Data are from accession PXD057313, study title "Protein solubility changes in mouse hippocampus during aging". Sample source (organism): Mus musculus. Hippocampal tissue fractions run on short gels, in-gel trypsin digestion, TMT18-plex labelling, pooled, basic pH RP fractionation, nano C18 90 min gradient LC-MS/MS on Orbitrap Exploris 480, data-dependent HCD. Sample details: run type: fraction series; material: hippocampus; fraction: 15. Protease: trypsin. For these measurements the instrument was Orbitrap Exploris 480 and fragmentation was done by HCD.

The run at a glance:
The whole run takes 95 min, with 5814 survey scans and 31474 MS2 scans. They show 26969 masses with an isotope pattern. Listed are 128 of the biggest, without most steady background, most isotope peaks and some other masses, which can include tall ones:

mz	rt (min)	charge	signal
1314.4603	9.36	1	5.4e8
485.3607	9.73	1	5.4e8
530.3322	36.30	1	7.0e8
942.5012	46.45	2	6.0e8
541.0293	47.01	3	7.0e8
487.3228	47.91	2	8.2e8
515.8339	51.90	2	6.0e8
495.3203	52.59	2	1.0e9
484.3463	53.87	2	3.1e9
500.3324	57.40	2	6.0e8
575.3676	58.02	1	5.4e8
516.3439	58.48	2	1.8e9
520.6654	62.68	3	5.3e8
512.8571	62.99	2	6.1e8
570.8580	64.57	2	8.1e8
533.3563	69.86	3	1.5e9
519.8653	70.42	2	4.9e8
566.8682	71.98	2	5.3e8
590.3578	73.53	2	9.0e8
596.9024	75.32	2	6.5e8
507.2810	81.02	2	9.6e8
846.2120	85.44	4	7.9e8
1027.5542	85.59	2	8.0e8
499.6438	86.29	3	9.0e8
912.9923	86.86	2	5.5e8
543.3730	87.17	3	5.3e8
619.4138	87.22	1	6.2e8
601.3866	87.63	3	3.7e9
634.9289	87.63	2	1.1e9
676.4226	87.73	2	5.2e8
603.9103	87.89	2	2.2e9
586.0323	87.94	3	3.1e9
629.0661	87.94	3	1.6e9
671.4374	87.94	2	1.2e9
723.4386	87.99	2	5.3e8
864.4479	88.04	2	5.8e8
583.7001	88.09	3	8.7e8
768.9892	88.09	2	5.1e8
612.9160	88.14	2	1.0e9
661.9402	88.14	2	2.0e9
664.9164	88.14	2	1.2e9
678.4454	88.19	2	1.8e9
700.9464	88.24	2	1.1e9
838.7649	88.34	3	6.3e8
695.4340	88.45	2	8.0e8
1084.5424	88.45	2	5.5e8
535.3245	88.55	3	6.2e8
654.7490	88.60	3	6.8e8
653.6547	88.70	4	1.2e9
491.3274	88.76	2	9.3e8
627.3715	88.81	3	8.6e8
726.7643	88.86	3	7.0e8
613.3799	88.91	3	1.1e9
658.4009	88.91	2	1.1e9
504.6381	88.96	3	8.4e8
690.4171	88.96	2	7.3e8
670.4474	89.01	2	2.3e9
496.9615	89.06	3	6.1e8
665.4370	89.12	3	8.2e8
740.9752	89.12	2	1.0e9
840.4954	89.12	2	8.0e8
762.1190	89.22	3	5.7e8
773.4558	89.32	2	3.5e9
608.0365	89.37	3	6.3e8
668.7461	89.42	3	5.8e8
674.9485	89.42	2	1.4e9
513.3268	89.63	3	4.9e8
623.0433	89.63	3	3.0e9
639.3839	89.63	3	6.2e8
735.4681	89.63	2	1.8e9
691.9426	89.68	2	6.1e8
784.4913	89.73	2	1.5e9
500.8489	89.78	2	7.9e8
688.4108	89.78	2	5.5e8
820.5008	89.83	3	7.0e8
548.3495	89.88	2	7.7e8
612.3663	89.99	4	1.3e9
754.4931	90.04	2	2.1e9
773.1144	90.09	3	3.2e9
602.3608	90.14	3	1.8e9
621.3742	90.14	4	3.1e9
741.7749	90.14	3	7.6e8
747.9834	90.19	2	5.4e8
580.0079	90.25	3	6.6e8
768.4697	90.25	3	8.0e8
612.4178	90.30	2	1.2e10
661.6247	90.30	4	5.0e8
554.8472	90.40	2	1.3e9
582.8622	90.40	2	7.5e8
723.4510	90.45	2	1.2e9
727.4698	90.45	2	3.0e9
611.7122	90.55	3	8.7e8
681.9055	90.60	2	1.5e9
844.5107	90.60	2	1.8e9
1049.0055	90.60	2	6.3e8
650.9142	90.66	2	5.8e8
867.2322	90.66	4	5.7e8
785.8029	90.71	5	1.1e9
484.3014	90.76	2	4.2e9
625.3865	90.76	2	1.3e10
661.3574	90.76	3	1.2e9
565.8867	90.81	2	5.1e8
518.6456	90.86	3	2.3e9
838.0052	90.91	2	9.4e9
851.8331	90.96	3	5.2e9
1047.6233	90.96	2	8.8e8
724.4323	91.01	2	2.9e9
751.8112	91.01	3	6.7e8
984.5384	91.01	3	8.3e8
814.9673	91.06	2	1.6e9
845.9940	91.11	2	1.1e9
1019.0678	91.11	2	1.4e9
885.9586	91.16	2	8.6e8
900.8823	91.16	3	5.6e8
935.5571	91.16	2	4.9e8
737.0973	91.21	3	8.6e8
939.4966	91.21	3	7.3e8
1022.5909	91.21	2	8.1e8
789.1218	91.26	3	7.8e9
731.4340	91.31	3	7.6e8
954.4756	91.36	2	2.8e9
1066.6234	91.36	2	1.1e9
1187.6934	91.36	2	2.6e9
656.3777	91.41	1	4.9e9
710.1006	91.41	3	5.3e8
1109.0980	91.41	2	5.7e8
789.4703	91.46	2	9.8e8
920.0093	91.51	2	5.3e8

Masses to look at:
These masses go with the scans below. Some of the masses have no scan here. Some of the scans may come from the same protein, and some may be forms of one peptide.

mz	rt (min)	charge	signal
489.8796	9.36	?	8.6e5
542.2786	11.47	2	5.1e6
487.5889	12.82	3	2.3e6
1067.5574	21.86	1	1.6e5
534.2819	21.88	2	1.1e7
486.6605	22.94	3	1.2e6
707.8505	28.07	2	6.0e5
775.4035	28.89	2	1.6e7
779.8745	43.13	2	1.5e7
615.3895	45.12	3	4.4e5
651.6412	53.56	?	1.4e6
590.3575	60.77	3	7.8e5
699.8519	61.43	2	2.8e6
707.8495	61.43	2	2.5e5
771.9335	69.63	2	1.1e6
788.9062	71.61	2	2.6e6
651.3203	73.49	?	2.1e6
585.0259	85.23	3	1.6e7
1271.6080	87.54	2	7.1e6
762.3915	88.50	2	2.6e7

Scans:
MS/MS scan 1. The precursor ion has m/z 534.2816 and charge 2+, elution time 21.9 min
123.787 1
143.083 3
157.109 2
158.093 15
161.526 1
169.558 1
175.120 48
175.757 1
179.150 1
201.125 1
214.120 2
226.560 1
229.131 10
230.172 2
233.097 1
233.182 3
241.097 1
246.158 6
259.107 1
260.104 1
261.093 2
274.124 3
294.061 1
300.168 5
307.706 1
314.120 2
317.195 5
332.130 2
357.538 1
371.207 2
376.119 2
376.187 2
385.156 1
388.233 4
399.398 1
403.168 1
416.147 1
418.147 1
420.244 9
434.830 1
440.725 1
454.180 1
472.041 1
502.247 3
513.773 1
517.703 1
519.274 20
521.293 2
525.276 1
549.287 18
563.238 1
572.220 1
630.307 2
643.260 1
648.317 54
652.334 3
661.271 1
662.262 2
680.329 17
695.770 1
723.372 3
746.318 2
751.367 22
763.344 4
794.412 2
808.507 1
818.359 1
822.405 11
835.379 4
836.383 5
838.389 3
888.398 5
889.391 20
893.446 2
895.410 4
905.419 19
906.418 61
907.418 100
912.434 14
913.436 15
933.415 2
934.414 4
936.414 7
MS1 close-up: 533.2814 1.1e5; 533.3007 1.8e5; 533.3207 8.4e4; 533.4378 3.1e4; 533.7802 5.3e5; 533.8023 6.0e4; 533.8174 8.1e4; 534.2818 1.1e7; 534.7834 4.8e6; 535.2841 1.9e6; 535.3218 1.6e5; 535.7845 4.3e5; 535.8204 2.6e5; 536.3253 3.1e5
Candidates, best first:
1) [+304.2071]-DEMAAAR: 99%
Protein: Catenin alpha-2 (Ctnna2, Q61301)
Peaks accounted for:
648.317  y6+
175.120  y1+
751.367  b4+
519.274  y5+
549.287  b2+
680.329  b3+
158.093  y1-NH3+
822.405  b5+
229.131  y2-NH3+
420.244  b1+
246.158  y2+
300.168  y3-NH3+
317.195  y3+
388.233  y4+
723.372  a4+
502.247  y5-NH3+
274.124  internal MAA
652.334  a3+
143.083  internal AA
371.207  y4-NH3+
630.307  y6-H2O+
794.412  a5+
332.130  internal EMA
521.293  a2+
893.446  b6+
314.120  internal EMA-H2O
214.120  internal AAA
157.109  y1-H2O+
261.093  internal EM
403.168  internal EMAA
525.276  p-H2O++
233.097  internal EM-CO

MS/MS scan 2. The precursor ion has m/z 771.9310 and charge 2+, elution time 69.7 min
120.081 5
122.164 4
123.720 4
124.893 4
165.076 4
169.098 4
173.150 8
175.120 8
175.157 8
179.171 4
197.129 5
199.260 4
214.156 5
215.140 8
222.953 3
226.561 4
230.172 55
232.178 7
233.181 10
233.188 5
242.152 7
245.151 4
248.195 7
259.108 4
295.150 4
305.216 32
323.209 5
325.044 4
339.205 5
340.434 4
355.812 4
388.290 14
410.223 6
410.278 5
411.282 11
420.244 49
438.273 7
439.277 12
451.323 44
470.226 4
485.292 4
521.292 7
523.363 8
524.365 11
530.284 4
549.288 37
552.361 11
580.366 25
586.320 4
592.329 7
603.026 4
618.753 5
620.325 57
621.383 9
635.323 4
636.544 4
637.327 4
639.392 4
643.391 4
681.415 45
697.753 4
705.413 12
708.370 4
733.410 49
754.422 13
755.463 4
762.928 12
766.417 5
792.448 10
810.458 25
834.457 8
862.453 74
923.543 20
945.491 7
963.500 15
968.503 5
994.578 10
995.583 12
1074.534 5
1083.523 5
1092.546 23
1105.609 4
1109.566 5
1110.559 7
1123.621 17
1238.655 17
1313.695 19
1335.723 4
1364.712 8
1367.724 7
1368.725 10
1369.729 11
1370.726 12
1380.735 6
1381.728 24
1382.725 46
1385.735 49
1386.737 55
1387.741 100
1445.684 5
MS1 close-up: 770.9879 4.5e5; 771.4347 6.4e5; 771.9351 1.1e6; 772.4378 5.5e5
Candidates, best first:
1) [+304.2071]-DEALETEK[+304.2071]: 99%
Protein: Beta-centractin (Actr1b, Q8R5C5)
Peaks accounted for:
862.453  b5+
620.325  b3+
733.410  b4+
420.244  b1+
681.415  y3+
451.323  y1+
549.288  b2+
305.216  whole tag
580.366  y2+
810.458  y4+
1092.546  b7+
923.543  y5+
1123.621  y7+
963.500  b6+
762.928  p-H2O++
705.413  a4+
995.583  y6+ 13C
994.578  y6+
792.448  y4-H2O+
834.457  a5+
521.292  a2+
592.329  a3+
945.491  b6-H2O+
1074.534  b7-H2O+
1105.609  y7-H2O+

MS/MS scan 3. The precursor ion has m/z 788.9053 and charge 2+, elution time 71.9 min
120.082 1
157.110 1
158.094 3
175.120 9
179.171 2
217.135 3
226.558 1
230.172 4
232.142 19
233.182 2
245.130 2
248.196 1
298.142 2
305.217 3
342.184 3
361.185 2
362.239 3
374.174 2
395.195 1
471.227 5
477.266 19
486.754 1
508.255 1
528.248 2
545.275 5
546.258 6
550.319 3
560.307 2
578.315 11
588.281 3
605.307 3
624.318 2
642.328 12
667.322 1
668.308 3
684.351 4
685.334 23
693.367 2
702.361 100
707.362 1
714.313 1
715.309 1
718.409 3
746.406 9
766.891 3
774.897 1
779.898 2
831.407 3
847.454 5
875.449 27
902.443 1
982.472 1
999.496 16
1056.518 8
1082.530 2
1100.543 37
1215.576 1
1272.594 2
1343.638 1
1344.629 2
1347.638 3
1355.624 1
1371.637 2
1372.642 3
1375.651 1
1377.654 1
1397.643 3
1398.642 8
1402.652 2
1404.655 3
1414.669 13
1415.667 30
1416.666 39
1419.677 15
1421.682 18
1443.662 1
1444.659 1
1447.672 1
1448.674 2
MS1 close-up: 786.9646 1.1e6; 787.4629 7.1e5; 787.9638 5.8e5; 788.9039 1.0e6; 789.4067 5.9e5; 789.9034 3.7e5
Candidates, best first:
1) [+304.2071]-GDTPAEPPFEGR: 99%
Protein: Basal cell adhesion molecule (Bcam, Q9R069)
Peaks accounted for:
702.361  y6+
1100.543  y10+
875.449  b6+
685.334  y6-NH3+
477.266  b2+
232.142  y2+
999.496  y9+
578.315  b3+
746.406  b5+
175.120  y1+
471.227  internal EPPF
847.454  a6+
684.351  y6-H2O+
550.319  a3+
605.307  y5+
588.281  y5-NH3+
718.409  a5+
217.135  internal PF-CO
342.184  internal PPF
158.094  y1-NH3+
305.217  whole tag
831.407  y7+
362.239  b1+
374.174  internal PFE
1082.530  y10-H2O+
298.142  internal PAE
560.307  b3-H2O+
779.898  p-H2O++
361.185  y3+
245.130  internal PF
528.248  internal PPFEG
120.082  immonium F
508.255  y4+
395.195  internal PAEP
1215.576  y11+
902.443  y8+
982.472  y9-NH3+
157.110  y1-H2O+

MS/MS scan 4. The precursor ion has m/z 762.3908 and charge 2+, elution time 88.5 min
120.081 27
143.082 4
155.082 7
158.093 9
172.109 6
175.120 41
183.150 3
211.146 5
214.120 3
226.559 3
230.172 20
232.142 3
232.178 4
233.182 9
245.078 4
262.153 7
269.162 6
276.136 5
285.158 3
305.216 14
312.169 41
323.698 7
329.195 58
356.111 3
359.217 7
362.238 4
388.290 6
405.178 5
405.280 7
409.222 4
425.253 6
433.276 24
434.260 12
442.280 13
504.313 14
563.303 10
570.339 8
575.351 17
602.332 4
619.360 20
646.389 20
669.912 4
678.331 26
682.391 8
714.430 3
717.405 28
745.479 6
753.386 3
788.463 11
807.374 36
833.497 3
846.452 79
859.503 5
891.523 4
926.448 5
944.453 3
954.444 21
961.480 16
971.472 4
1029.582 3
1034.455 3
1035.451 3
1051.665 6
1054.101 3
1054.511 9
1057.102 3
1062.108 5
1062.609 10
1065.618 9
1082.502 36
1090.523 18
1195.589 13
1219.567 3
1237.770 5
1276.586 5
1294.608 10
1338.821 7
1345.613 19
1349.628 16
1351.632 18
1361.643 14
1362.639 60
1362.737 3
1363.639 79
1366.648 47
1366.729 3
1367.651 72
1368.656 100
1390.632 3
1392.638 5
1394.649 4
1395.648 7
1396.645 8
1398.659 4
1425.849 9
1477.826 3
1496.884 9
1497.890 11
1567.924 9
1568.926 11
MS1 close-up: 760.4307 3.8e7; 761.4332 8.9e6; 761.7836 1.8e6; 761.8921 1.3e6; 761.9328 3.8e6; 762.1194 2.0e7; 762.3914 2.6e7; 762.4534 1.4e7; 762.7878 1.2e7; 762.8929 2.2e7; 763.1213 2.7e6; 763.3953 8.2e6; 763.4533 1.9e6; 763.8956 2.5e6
Candidates, best first:
1) [+304.2071]-EEDEFQIPGR: 99%
Protein: Spartin (Spart, Q8R1X6)
Peaks accounted for:
846.452  y7+
329.195  y3+
175.120  y1+
312.169  y3-NH3+
1082.502  b6+
807.374  b4+
717.405  y6+
120.081  immonium F
678.331  b3+
954.444  b5+
1090.523  y9+
961.480  y8+
305.216  whole tag
1195.589  b7+
442.280  y4+
434.260  b1+
563.303  b2+
158.093  y1-NH3+
1054.511  a6+
570.339  y5+
425.253  y4-NH3+
926.448  a5+
405.178  internal EFQ
944.453  y8-NH3+
753.386  p-H2O++
232.142  y2+

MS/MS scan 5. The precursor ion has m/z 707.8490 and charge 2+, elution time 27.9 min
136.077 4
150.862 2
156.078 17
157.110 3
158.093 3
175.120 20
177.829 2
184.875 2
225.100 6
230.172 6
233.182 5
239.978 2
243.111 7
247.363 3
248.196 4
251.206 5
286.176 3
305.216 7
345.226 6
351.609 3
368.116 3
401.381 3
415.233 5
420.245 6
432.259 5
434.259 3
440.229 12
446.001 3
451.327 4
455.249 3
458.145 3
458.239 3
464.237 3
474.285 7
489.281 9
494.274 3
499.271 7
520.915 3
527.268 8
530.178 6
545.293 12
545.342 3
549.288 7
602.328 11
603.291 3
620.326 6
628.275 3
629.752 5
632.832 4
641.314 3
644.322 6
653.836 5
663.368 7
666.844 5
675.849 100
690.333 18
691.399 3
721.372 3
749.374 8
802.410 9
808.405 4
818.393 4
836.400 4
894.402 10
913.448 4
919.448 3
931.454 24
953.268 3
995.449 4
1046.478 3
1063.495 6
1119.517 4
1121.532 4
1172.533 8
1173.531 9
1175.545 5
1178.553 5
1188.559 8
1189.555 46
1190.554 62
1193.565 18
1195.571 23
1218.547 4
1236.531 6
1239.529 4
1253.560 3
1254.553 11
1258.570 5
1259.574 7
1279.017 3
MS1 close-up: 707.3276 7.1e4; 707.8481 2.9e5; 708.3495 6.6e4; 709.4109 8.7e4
Candidates, best first:
1) [+304.2071]-DEAESM[+15.9949]SGLR: 90%
Protein: Myosin phosphatase Rho-interacting protein (Mprip, Q5SWZ5)
Peaks accounted for:
675.849  p-CH4SO++
931.454  y9-CH4SO+
175.120  y1+
602.328  y6-CH4SO+
802.410  y8-CH4SO+
749.374  b4+
305.216  whole tag
549.288  b2+
420.245  b1+
345.226  y3+
1063.495  b8-CH4SO+
620.326  b3+
432.259  y4+
415.233  y4-NH3+
995.449  y9+
808.405  a5+
818.393  b5-H2O+
836.400  b5+
157.110  y1-H2O+
158.093  y1-NH3+
721.372  a4+

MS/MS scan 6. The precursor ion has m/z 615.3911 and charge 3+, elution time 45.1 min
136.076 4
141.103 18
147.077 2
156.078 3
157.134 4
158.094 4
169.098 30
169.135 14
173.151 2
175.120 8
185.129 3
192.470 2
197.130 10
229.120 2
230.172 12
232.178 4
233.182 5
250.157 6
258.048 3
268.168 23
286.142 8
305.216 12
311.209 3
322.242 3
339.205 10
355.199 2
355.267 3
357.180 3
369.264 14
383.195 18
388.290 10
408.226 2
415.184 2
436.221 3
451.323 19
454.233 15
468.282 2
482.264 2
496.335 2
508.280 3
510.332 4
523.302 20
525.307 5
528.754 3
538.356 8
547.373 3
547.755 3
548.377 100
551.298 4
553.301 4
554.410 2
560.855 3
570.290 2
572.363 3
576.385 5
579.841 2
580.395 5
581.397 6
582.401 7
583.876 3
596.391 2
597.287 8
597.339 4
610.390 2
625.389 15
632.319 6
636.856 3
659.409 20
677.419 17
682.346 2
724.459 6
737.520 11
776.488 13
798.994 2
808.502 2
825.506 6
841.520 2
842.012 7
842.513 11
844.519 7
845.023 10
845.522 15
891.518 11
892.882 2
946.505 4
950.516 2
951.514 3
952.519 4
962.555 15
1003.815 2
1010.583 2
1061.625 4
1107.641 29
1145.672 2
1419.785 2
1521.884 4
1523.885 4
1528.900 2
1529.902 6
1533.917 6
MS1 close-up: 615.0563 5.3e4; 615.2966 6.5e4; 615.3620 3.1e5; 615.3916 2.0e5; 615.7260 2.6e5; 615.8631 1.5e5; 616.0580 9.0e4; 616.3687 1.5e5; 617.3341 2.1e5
Candidates, best first:
1) [+304.2071]-K[+304.2071]PGQTVSSK[+304.2071]: 99%
Protein: Enhancer of polycomb homolog 2 (Epc2, Q8C0I4)
Peaks accounted for:
1107.641  y8+
451.323  y1+
625.389  y3+
369.264  b1++
305.216  whole tag
737.520  b1+
538.356  y2+
825.506  y5+
724.459  y4+
510.332  b4++
560.855  b5++
610.390  b6++
1010.583  y7+
468.282  y6-H2O++

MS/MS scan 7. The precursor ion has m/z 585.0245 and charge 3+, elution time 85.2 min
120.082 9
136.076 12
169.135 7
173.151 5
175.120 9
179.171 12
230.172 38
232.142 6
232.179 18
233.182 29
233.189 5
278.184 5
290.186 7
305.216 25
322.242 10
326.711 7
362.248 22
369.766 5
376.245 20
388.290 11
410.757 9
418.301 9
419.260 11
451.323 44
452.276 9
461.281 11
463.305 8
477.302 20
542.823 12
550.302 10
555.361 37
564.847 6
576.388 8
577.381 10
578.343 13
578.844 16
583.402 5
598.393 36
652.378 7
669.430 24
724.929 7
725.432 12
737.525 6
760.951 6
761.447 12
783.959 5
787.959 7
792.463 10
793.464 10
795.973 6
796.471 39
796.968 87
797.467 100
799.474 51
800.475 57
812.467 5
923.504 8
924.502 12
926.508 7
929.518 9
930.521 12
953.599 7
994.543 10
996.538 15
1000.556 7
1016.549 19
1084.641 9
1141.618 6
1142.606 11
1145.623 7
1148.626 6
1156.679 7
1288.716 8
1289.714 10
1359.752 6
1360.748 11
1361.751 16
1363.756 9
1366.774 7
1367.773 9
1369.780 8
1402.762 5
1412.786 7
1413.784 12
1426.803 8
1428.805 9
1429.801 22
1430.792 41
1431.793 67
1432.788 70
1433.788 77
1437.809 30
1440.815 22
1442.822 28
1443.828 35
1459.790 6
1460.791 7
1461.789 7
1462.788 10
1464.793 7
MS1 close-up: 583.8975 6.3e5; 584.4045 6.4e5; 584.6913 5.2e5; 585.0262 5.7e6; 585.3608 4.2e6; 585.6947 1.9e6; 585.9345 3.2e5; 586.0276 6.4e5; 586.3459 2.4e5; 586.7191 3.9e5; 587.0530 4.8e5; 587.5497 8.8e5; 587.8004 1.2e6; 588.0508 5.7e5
Candidates, best first:
1) [+304.2071]-K[+304.2071]SEMAFK[+304.2071]: 99%
Protein: Melanoma-associated antigen D1 (Maged1, Q9QYH6)
Peaks accounted for:
800.475  y4+
451.323  y1+
598.393  y2+
305.216  whole tag
669.430  y3+
477.302  b3++
1016.549  y6+
578.844  b5++ 13C
578.343  b5++
542.823  b4++
1084.641  b4+
120.082  immonium F
929.518  y5+
953.599  b3+
737.525  b1+

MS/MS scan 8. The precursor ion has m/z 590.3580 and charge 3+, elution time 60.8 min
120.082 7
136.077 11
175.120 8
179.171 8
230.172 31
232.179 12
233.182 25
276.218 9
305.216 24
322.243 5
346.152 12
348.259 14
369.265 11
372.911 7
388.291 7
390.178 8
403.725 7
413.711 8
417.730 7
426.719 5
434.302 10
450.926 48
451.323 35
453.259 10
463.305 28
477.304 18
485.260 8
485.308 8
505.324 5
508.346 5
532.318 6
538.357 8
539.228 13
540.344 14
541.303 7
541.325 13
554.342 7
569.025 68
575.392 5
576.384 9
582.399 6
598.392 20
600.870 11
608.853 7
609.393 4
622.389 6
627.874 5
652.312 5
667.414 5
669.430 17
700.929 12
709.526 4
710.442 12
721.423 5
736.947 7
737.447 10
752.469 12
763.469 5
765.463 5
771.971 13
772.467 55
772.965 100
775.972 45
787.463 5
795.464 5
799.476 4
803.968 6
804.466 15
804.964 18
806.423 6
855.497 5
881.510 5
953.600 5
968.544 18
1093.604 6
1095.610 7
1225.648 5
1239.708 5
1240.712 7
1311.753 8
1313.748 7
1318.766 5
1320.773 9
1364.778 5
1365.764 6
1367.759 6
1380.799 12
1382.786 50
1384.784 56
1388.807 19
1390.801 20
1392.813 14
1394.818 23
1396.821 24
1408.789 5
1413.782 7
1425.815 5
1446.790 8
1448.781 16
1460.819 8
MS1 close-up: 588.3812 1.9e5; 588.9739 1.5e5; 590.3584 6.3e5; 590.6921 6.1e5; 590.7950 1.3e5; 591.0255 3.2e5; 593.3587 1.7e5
Compared with scan 7, the neutral mass is about 16.00 Da heavier. The peaks in common include scan 7's b3+, b3++, y1+, y2+ and y3+.
Candidates, best first:
1) [+304.2071]-K[+304.2071]SEM[+15.9949]AFK[+304.2071]: 90%
Protein: Melanoma-associated antigen D1 (Maged1, Q9QYH6)
Peaks accounted for:
569.025  p-CH4SO+++
451.323  y1+
305.216  whole tag
598.392  y2+
968.544  y6-CH4SO+
477.304  b3++
669.430  y3+
752.469  y4-CH4SO+
369.265  b1++
120.082  immonium F
881.510  y5-CH4SO+
953.600  b3+
709.526  a1+

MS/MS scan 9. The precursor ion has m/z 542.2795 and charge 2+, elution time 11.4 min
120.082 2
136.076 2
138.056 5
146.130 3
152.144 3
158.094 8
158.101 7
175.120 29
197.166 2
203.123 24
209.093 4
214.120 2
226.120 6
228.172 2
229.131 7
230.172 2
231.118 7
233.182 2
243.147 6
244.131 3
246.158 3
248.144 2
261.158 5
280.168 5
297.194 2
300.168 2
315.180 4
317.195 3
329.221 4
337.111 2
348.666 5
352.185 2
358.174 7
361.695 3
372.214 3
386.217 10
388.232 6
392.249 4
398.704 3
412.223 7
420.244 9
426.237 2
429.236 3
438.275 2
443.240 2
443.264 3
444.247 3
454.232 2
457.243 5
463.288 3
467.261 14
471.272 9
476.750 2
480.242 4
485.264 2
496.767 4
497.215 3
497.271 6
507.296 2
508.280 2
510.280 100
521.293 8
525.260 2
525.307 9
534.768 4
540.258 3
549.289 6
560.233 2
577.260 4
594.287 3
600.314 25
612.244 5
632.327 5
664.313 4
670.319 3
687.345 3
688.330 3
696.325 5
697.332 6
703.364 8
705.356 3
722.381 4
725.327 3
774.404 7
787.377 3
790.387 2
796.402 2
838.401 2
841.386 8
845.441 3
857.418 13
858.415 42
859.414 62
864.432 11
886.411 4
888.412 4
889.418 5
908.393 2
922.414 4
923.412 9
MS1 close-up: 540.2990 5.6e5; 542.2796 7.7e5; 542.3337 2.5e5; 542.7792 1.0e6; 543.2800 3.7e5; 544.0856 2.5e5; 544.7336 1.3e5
Relative to scan 1, the neutral mass is about 16.00 Da heavier. Recurring here: scan 1's b1+, b2+, y1+, y2+, y3+ and y4+. Moved by the same mass: that scan's b3+ to 696.325, b5+ to 838.401, y6+ to 664.313.
Candidates, best first:
1) [+304.2071]-DEM[+15.9949]AAAR: 90%
Protein: Catenin alpha-2 (Ctnna2, Q61301)
Peaks accounted for:
510.280  p-CH4SO++
175.120  y1+
600.314  y6-CH4SO+
420.244  b1+
471.272  y5-CH4SO+
521.293  a2+
703.364  b4-CH4SO+
158.094  y1-NH3+
774.404  b5-CH4SO+
229.131  y2-NH3+
549.289  b2+
388.232  y4+
632.327  b3-CH4SO+
696.325  b3+
392.249  a1+
664.313  y6+
317.195  y3+
246.158  y2+
845.441  b6-CH4SO+
838.401  b5+
300.168  y3-NH3+

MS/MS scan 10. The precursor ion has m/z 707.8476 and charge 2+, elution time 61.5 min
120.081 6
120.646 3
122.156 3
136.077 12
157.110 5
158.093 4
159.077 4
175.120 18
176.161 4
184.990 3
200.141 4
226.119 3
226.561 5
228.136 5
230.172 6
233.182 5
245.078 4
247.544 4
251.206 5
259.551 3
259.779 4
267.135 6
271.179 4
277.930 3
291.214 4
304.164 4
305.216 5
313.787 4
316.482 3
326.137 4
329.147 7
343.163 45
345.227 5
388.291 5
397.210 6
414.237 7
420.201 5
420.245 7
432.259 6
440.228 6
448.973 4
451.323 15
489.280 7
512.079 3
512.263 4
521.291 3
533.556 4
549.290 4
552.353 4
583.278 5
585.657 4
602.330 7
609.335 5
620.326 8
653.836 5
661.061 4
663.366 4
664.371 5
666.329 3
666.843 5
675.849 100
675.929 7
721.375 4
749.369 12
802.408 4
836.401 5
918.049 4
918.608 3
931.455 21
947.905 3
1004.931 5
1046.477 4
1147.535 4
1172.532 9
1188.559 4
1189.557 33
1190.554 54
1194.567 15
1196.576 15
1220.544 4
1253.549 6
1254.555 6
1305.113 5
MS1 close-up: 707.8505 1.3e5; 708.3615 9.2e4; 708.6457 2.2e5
Same precursor as scan 5, but 34 min later. Recurring here: that scan's b1+, b2+, b3+, b4+, b5+, y1+, y3+ and y4+.
Candidates, best first:
1) [+304.2071]-DEAESM[+15.9949]SGLR: 90%
Protein: Myosin phosphatase Rho-interacting protein (Mprip, Q5SWZ5)
Peaks accounted for:
675.849  p-CH4SO++
931.455  y9-CH4SO+
175.120  y1+
749.369  b4+
620.326  b3+
420.245  b1+
602.330  y6-CH4SO+
432.259  y4+
305.216  whole tag
345.227  y3+
157.110  y1-H2O+
836.401  b5+
721.375  a4+
802.408  y8-CH4SO+
158.093  y1-NH3+
549.290  b2+
271.179  y2-NH3+
521.291  a2+
666.329  y6+

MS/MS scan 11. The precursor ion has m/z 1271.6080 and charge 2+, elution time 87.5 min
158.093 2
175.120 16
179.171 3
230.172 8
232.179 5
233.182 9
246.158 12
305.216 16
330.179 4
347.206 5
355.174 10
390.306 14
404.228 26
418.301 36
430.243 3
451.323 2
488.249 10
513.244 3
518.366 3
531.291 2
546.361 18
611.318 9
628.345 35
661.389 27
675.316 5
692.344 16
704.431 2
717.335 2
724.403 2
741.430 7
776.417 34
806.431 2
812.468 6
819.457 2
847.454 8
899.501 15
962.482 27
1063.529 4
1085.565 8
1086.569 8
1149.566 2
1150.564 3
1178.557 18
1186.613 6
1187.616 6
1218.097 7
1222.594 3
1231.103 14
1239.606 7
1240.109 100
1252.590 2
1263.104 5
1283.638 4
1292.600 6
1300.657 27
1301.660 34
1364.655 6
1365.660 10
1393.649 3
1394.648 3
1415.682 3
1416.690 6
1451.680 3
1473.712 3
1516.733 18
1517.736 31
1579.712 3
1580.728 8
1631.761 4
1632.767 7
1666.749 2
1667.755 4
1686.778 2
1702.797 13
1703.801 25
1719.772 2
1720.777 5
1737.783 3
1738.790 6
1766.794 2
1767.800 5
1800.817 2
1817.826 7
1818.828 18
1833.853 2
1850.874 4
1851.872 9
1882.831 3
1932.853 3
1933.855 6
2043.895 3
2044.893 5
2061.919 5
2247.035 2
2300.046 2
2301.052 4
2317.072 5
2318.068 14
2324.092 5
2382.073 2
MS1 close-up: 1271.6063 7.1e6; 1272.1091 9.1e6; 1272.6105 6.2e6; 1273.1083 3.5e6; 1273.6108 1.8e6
Candidates, best first:
1) [+304.2071]-LQDDADTDNTGESALPTM[+15.9949]TAR: 99%
Protein: A-type voltage-gated potassium channel KCND2 (Kcnd2, Q9Z0V2)
Peaks accounted for:
418.301  b1+
628.345  y6-CH4SO+
1301.660  y13-CH4SO+ 13C
776.417  b4+
1517.736  y15-CH4SO+ 13C
1300.657  y13-CH4SO+
962.482  b6+
661.389  b3+
1703.801  y17-CH4SO+ 13C
1516.733  y15-CH4SO+
546.361  b2+
1178.557  b8+
692.344  y6+
175.120  y1+
305.216  whole tag
899.501  y9-CH4SO+
390.306  a1+
1702.797  y17-CH4SO+
246.158  y2+
1365.660  a10+
1851.872  b15+ 13C
847.454  b5+
1086.569  y11-CH4SO+ 13C
1580.728  y15+
1085.565  y11-CH4SO+
1239.606  p-CH4SO++
741.430  y7-CH4SO+
1817.826  y18-CH4SO+
1292.600  b9+
1187.616  y12-CH4SO+ 13C
1933.855  y19-CH4SO+ 13C
1364.655  y13+
812.468  y8-CH4SO+
1186.613  y12-CH4SO+
675.316  y6-NH3+
347.206  y3+
1263.104  p-NH3++
1720.777  b14-H2O+ 13C
1063.529  b7+
1667.755  b13+ 13C
1850.874  b15+
330.179  y3-NH3+
1631.761  y16-CH4SO+
1579.712  b12+
518.366  a2+
1415.682  y14-CH4SO+
1394.648  b10+ 13C
1737.783  b14+
1150.564  a8+
430.243  y4-CH4SO+
1932.853  y19-CH4SO+
1393.649  b10+
531.291  y5-CH4SO+
1766.794  y17+
1149.566  y11+
1719.772  b14-H2O+
1666.749  b13+
819.457  a5+
1833.853  b15-NH3+
158.093  y1-NH3+

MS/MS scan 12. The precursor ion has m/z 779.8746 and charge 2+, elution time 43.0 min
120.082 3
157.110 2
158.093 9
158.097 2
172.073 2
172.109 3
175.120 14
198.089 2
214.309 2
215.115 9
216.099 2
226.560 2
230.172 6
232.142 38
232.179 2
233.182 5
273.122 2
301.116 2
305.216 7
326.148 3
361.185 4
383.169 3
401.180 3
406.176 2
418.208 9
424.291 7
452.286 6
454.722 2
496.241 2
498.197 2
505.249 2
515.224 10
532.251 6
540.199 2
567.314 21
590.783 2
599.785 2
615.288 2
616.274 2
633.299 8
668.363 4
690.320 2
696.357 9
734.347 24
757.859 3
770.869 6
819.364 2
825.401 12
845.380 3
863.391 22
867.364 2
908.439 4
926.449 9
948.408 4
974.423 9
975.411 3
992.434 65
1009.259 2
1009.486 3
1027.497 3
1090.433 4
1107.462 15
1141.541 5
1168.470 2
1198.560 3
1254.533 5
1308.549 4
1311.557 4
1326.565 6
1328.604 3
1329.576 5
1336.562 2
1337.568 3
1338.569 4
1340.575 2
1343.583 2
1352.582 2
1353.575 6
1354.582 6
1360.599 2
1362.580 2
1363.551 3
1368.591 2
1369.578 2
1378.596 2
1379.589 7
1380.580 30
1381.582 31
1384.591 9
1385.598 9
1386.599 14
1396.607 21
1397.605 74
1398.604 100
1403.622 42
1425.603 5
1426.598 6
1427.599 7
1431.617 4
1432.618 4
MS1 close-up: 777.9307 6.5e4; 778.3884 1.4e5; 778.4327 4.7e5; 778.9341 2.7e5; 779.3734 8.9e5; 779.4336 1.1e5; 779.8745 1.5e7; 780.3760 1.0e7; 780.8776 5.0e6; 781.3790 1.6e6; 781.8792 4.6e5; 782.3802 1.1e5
Candidates, best first:
1) [+304.2071]-FDEETTNGEGR: 99%
Protein: Tropomodulin-2 (Tmod2, Q9JKK7)
Peaks accounted for:
992.434  y9+
232.142  y2+
734.347  y7+
863.391  y8+
567.314  b2+
1107.462  y10+
175.120  y1+
825.401  b4+
515.224  y5-NH3+
696.357  b3+
418.208  y4+
215.115  y2-NH3+
926.449  b5+
974.423  y9-H2O+
158.093  y1-NH3+
633.299  y6+
305.216  whole tag
424.291  a1+
770.869  p-H2O++
452.286  b1+
532.251  y5+
1141.541  b7+
908.439  b5-H2O+
361.185  y3+
1090.433  y10-NH3+
668.363  a3+
120.082  immonium F
975.411  y9-NH3+
1198.560  b8+
1027.497  b6+
845.380  y8-H2O+
1009.486  b6-H2O+
401.180  y4-NH3+
273.122  internal TNG
615.288  y6-H2O+
172.073  internal NG
157.110  y1-H2O+
616.274  y6-NH3+
301.116  internal NGE
216.099  internal TN
198.089  internal TN-H2O

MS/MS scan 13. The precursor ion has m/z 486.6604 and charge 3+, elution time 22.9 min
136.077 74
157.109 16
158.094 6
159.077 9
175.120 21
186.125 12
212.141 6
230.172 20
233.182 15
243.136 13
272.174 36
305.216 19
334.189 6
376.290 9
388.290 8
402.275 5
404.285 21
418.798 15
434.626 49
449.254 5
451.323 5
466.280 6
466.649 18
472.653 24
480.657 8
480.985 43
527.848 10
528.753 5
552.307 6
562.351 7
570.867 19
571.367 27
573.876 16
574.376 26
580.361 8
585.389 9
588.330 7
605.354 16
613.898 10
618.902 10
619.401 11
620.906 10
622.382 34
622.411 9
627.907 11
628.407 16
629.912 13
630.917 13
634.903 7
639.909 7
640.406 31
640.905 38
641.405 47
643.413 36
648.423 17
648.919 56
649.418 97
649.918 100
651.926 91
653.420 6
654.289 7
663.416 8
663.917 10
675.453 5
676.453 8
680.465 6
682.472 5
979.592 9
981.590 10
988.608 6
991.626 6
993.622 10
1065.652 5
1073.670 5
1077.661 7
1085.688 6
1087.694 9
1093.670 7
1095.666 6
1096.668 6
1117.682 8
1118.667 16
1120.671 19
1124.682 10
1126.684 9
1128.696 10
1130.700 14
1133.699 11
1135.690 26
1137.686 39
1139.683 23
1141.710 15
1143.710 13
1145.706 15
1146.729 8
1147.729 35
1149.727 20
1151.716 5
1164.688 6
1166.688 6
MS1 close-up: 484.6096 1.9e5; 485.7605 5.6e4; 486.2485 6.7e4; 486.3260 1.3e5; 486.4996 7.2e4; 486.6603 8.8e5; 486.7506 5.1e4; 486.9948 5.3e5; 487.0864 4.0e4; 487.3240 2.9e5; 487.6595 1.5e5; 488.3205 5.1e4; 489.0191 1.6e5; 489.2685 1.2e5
Candidates, best first:
1) [+304.2071]-VK[+304.2071]PPRPR: 80%
2) something else: 20%
Protein: Erythrocyte membrane protein band 4.1 like 1 (Epb41l1, E9PV14), if the peptide is right
Peaks accounted for:
480.985  p-NH3+++
272.174  y2+
622.382  y5+
175.120  y1+
404.285  b1+
305.216  whole tag
157.109  y1-H2O+
605.354  y5-NH3+
418.798  b2++
527.848  y6++
585.389  b5-NH3++
376.290  a1+
480.657  p-H2O+++
158.094  y1-NH3+

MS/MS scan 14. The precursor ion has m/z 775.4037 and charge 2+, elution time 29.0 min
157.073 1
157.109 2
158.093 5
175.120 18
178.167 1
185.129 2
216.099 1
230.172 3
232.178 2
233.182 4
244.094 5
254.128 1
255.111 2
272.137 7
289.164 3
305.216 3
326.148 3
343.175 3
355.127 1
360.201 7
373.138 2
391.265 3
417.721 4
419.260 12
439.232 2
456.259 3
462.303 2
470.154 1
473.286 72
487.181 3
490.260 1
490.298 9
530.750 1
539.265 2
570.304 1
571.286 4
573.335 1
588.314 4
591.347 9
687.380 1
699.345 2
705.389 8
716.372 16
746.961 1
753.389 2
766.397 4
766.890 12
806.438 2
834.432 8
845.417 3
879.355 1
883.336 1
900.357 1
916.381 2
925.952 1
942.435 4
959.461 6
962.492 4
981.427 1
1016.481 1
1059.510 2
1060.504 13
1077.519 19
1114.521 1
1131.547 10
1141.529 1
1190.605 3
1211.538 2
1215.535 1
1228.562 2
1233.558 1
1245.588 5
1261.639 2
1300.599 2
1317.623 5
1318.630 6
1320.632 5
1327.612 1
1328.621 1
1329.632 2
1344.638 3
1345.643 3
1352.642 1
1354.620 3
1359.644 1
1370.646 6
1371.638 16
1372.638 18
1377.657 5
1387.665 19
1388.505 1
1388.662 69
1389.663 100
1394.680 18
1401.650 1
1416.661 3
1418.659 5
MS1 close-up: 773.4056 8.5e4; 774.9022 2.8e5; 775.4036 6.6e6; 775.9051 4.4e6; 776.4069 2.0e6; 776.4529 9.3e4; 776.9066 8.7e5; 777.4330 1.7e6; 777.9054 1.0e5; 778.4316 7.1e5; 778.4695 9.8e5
Candidates, best first:
1) [+304.2071]-NATNEQDLANR: 99%
Protein: Catenin alpha-2 (Ctnna2, Q61301)
Peaks accounted for:
473.286  y4+
1077.519  b7+
175.120  y1+
716.372  y6+
1060.504  y9+
766.890  p-NH3++
419.260  b1+
1131.547  y10+
490.298  b2+
591.347  b3+
834.432  b5+
705.389  b4+
272.137  y2-NH3+
360.201  y3+
959.461  y8+
244.094  internal NE
158.093  y1-NH3+
942.435  y8-NH3+
571.286  y5-NH3+
588.314  y5+
766.397  p-H2O++
962.492  b6+
289.164  y2+
391.265  a1+
845.417  y7+
456.259  y4-NH3+
343.175  y3-NH3+
487.181  internal NEQD
1190.605  b8+
305.216  whole tag
462.303  a2+
806.438  a5+
1261.639  b9+
699.345  y6-NH3+
157.109  y1-H2O+
185.129  internal LA
1059.510  b7-H2O+
373.138  internal EQD
216.099  internal TN
687.380  b4-H2O+
355.127  internal EQD-H2O
570.304  y5-H2O+
1114.521  y10-NH3+
573.335  b3-H2O+

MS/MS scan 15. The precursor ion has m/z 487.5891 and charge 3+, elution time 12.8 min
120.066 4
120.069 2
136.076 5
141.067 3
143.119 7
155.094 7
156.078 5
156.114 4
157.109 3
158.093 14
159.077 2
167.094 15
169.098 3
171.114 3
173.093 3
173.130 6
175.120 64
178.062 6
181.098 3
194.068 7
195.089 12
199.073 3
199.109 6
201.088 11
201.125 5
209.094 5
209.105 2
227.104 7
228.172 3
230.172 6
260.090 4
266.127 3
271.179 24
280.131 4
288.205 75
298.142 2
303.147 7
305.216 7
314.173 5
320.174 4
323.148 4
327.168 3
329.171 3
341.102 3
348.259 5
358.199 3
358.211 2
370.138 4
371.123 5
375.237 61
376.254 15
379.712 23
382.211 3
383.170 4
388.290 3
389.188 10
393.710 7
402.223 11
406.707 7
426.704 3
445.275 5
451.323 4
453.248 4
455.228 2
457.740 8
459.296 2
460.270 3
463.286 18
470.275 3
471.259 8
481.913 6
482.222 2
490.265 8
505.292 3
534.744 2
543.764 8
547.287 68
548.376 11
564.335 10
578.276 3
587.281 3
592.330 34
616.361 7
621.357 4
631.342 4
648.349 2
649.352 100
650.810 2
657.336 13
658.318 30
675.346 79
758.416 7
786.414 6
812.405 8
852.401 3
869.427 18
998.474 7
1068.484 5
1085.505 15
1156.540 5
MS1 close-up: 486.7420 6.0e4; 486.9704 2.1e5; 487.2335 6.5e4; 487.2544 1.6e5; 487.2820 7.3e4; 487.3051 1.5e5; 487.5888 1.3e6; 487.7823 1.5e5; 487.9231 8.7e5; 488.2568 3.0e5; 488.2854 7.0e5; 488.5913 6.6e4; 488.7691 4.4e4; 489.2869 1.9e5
Candidates, best first:
1) [+304.2071]-ASEGHQGDSLR: 99%
Protein: Bromodomain PHD finger transcription factor (Bptf, A2A654)
Peaks accounted for:
649.352  b4+
675.346  y6+
288.205  y2+
547.287  y5+
175.120  y1+
375.237  y3+
592.330  b3+
658.318  y6-NH3+
271.179  y2-NH3+
869.427  y8+
463.286  b2+
376.254  b1+
167.094  internal GH-CO
1085.505  y10+
158.093  y1-NH3+
657.336  y6-H2O+
195.089  internal GH
564.335  a3+
490.265  y4+
457.740  b6++
812.405  y7+
543.764  b8++
305.216  whole tag
393.710  b5++
758.416  a5+
998.474  y9+
406.707  y7++
173.130  internal SL-CO
481.913  p-NH3+++
786.414  b5+
201.125  internal SL
445.275  b2-H2O+
348.259  a1+
1068.484  y10-NH3+
631.342  b4-H2O+
260.090  internal GDS
621.357  a4+
323.148  internal GHQ
266.127  internal HQ
587.281  b9++
426.704  y8-NH3++
578.276  b9-H2O++
157.109  y1-H2O+
852.401  y8-NH3+
329.171  y6-H2O++
358.211  y3-NH3+
534.744  y10-NH3++

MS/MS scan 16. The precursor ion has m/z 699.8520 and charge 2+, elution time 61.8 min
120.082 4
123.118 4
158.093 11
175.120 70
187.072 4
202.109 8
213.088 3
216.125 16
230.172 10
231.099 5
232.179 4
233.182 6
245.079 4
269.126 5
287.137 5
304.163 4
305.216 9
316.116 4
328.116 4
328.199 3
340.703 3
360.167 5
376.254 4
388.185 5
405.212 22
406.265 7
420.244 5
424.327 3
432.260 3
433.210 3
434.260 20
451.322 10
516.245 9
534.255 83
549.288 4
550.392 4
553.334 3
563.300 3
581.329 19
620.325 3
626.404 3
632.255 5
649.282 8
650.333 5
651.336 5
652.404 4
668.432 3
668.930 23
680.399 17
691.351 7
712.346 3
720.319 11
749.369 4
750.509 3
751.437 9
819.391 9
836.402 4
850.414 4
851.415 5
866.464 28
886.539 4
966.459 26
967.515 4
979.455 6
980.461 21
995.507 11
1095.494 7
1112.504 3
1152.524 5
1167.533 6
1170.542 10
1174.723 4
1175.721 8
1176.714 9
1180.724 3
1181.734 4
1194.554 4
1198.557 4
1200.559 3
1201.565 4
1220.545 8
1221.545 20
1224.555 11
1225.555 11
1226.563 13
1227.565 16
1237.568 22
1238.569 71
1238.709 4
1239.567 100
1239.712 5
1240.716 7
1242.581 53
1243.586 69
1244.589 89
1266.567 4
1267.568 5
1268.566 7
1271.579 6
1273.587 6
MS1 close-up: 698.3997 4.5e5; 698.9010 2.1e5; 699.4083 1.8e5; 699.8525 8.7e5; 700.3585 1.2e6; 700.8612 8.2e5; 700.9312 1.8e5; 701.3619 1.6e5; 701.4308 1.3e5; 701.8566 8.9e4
Compared with scan 10, the neutral mass is about 15.99 Da lighter. Recurring here: that scan's b1+, b2+, b3+, b4+, b5+, y1+ and y4+. Shifted by that mass: that scan's y6+ to 650.333.
Candidates, best first:
1) [+304.2071]-DEAESMSGLR: 90%
Protein: Myosin phosphatase Rho-interacting protein (Mprip, Q5SWZ5)
Peaks accounted for:
175.120  y1+
158.093  y1-NH3+
305.216  whole tag
979.455  y9+
420.244  b1+
650.333  y6+
836.402  b5+
749.369  b4+
549.288  b2+
850.414  y8+
432.260  y4+
328.199  y3-NH3+
563.300  y5+
620.325  b3+
Looks chimeric with: [+304.2071]-EFVADETER/2 at m/z 700.36, with y2+ 304.163, y3+ 405.212, y4+ 534.255, b2+ 581.329, y5+ 649.282, b3+ 680.399, y6+ 720.319, b4+ 751.437, y7+ 819.391, b5+ 866.464, y8+ 966.459, b6+ 995.507

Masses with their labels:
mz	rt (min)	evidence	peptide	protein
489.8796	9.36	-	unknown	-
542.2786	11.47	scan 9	[+304.2071]-DEM[+15.9949]AAAR	Ctnna2
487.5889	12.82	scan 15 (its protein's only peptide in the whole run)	[+304.2071]-ASEGHQGDSLR	Bptf (rests on one peptide)
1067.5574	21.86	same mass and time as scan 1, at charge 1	[+304.2071]-DEMAAAR	Ctnna2
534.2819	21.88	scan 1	[+304.2071]-DEMAAAR	Ctnna2
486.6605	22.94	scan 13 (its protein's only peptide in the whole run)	[+304.2071]-VK[+304.2071]PPRPR (uncertain)	Epb41l1, if the peptide is right (rests on one peptide)
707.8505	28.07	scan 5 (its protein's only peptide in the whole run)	[+304.2071]-DEAESM[+15.9949]SGLR	Mprip (rests on one peptide)
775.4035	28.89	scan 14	[+304.2071]-NATNEQDLANR	Ctnna2
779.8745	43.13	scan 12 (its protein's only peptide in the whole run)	[+304.2071]-FDEETTNGEGR	Tmod2 (rests on one peptide)
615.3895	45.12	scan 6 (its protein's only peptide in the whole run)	[+304.2071]-K[+304.2071]PGQTVSSK[+304.2071]	Epc2 (rests on one peptide)
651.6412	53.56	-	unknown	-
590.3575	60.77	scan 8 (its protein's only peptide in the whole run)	[+304.2071]-K[+304.2071]SEM[+15.9949]AFK[+304.2071]	Maged1 (rests on one peptide)
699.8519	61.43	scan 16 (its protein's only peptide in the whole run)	[+304.2071]-DEAESMSGLR	Mprip (rests on one peptide)
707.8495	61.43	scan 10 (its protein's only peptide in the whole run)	[+304.2071]-DEAESM[+15.9949]SGLR	Mprip (rests on one peptide)
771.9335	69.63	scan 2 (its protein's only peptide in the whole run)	[+304.2071]-DEALETEK[+304.2071]	Actr1b (rests on one peptide)
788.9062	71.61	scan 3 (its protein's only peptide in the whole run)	[+304.2071]-GDTPAEPPFEGR	Bcam (rests on one peptide)
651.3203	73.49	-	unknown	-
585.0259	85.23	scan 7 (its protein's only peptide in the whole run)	[+304.2071]-K[+304.2071]SEMAFK[+304.2071]	Maged1 (rests on one peptide)
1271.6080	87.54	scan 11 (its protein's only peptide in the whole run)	[+304.2071]-LQDDADTDNTGESALPTM[+15.9949]TAR	Kcnd2 (rests on one peptide)
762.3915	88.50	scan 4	[+304.2071]-EEDEFQIPGR	Spart

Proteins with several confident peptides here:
- Scans 1, 9 and 14: 2 peptides of Catenin alpha-2 (Ctnna2, Q61301). These scans cover residues 165-175 and 204-210 of its 953 residues.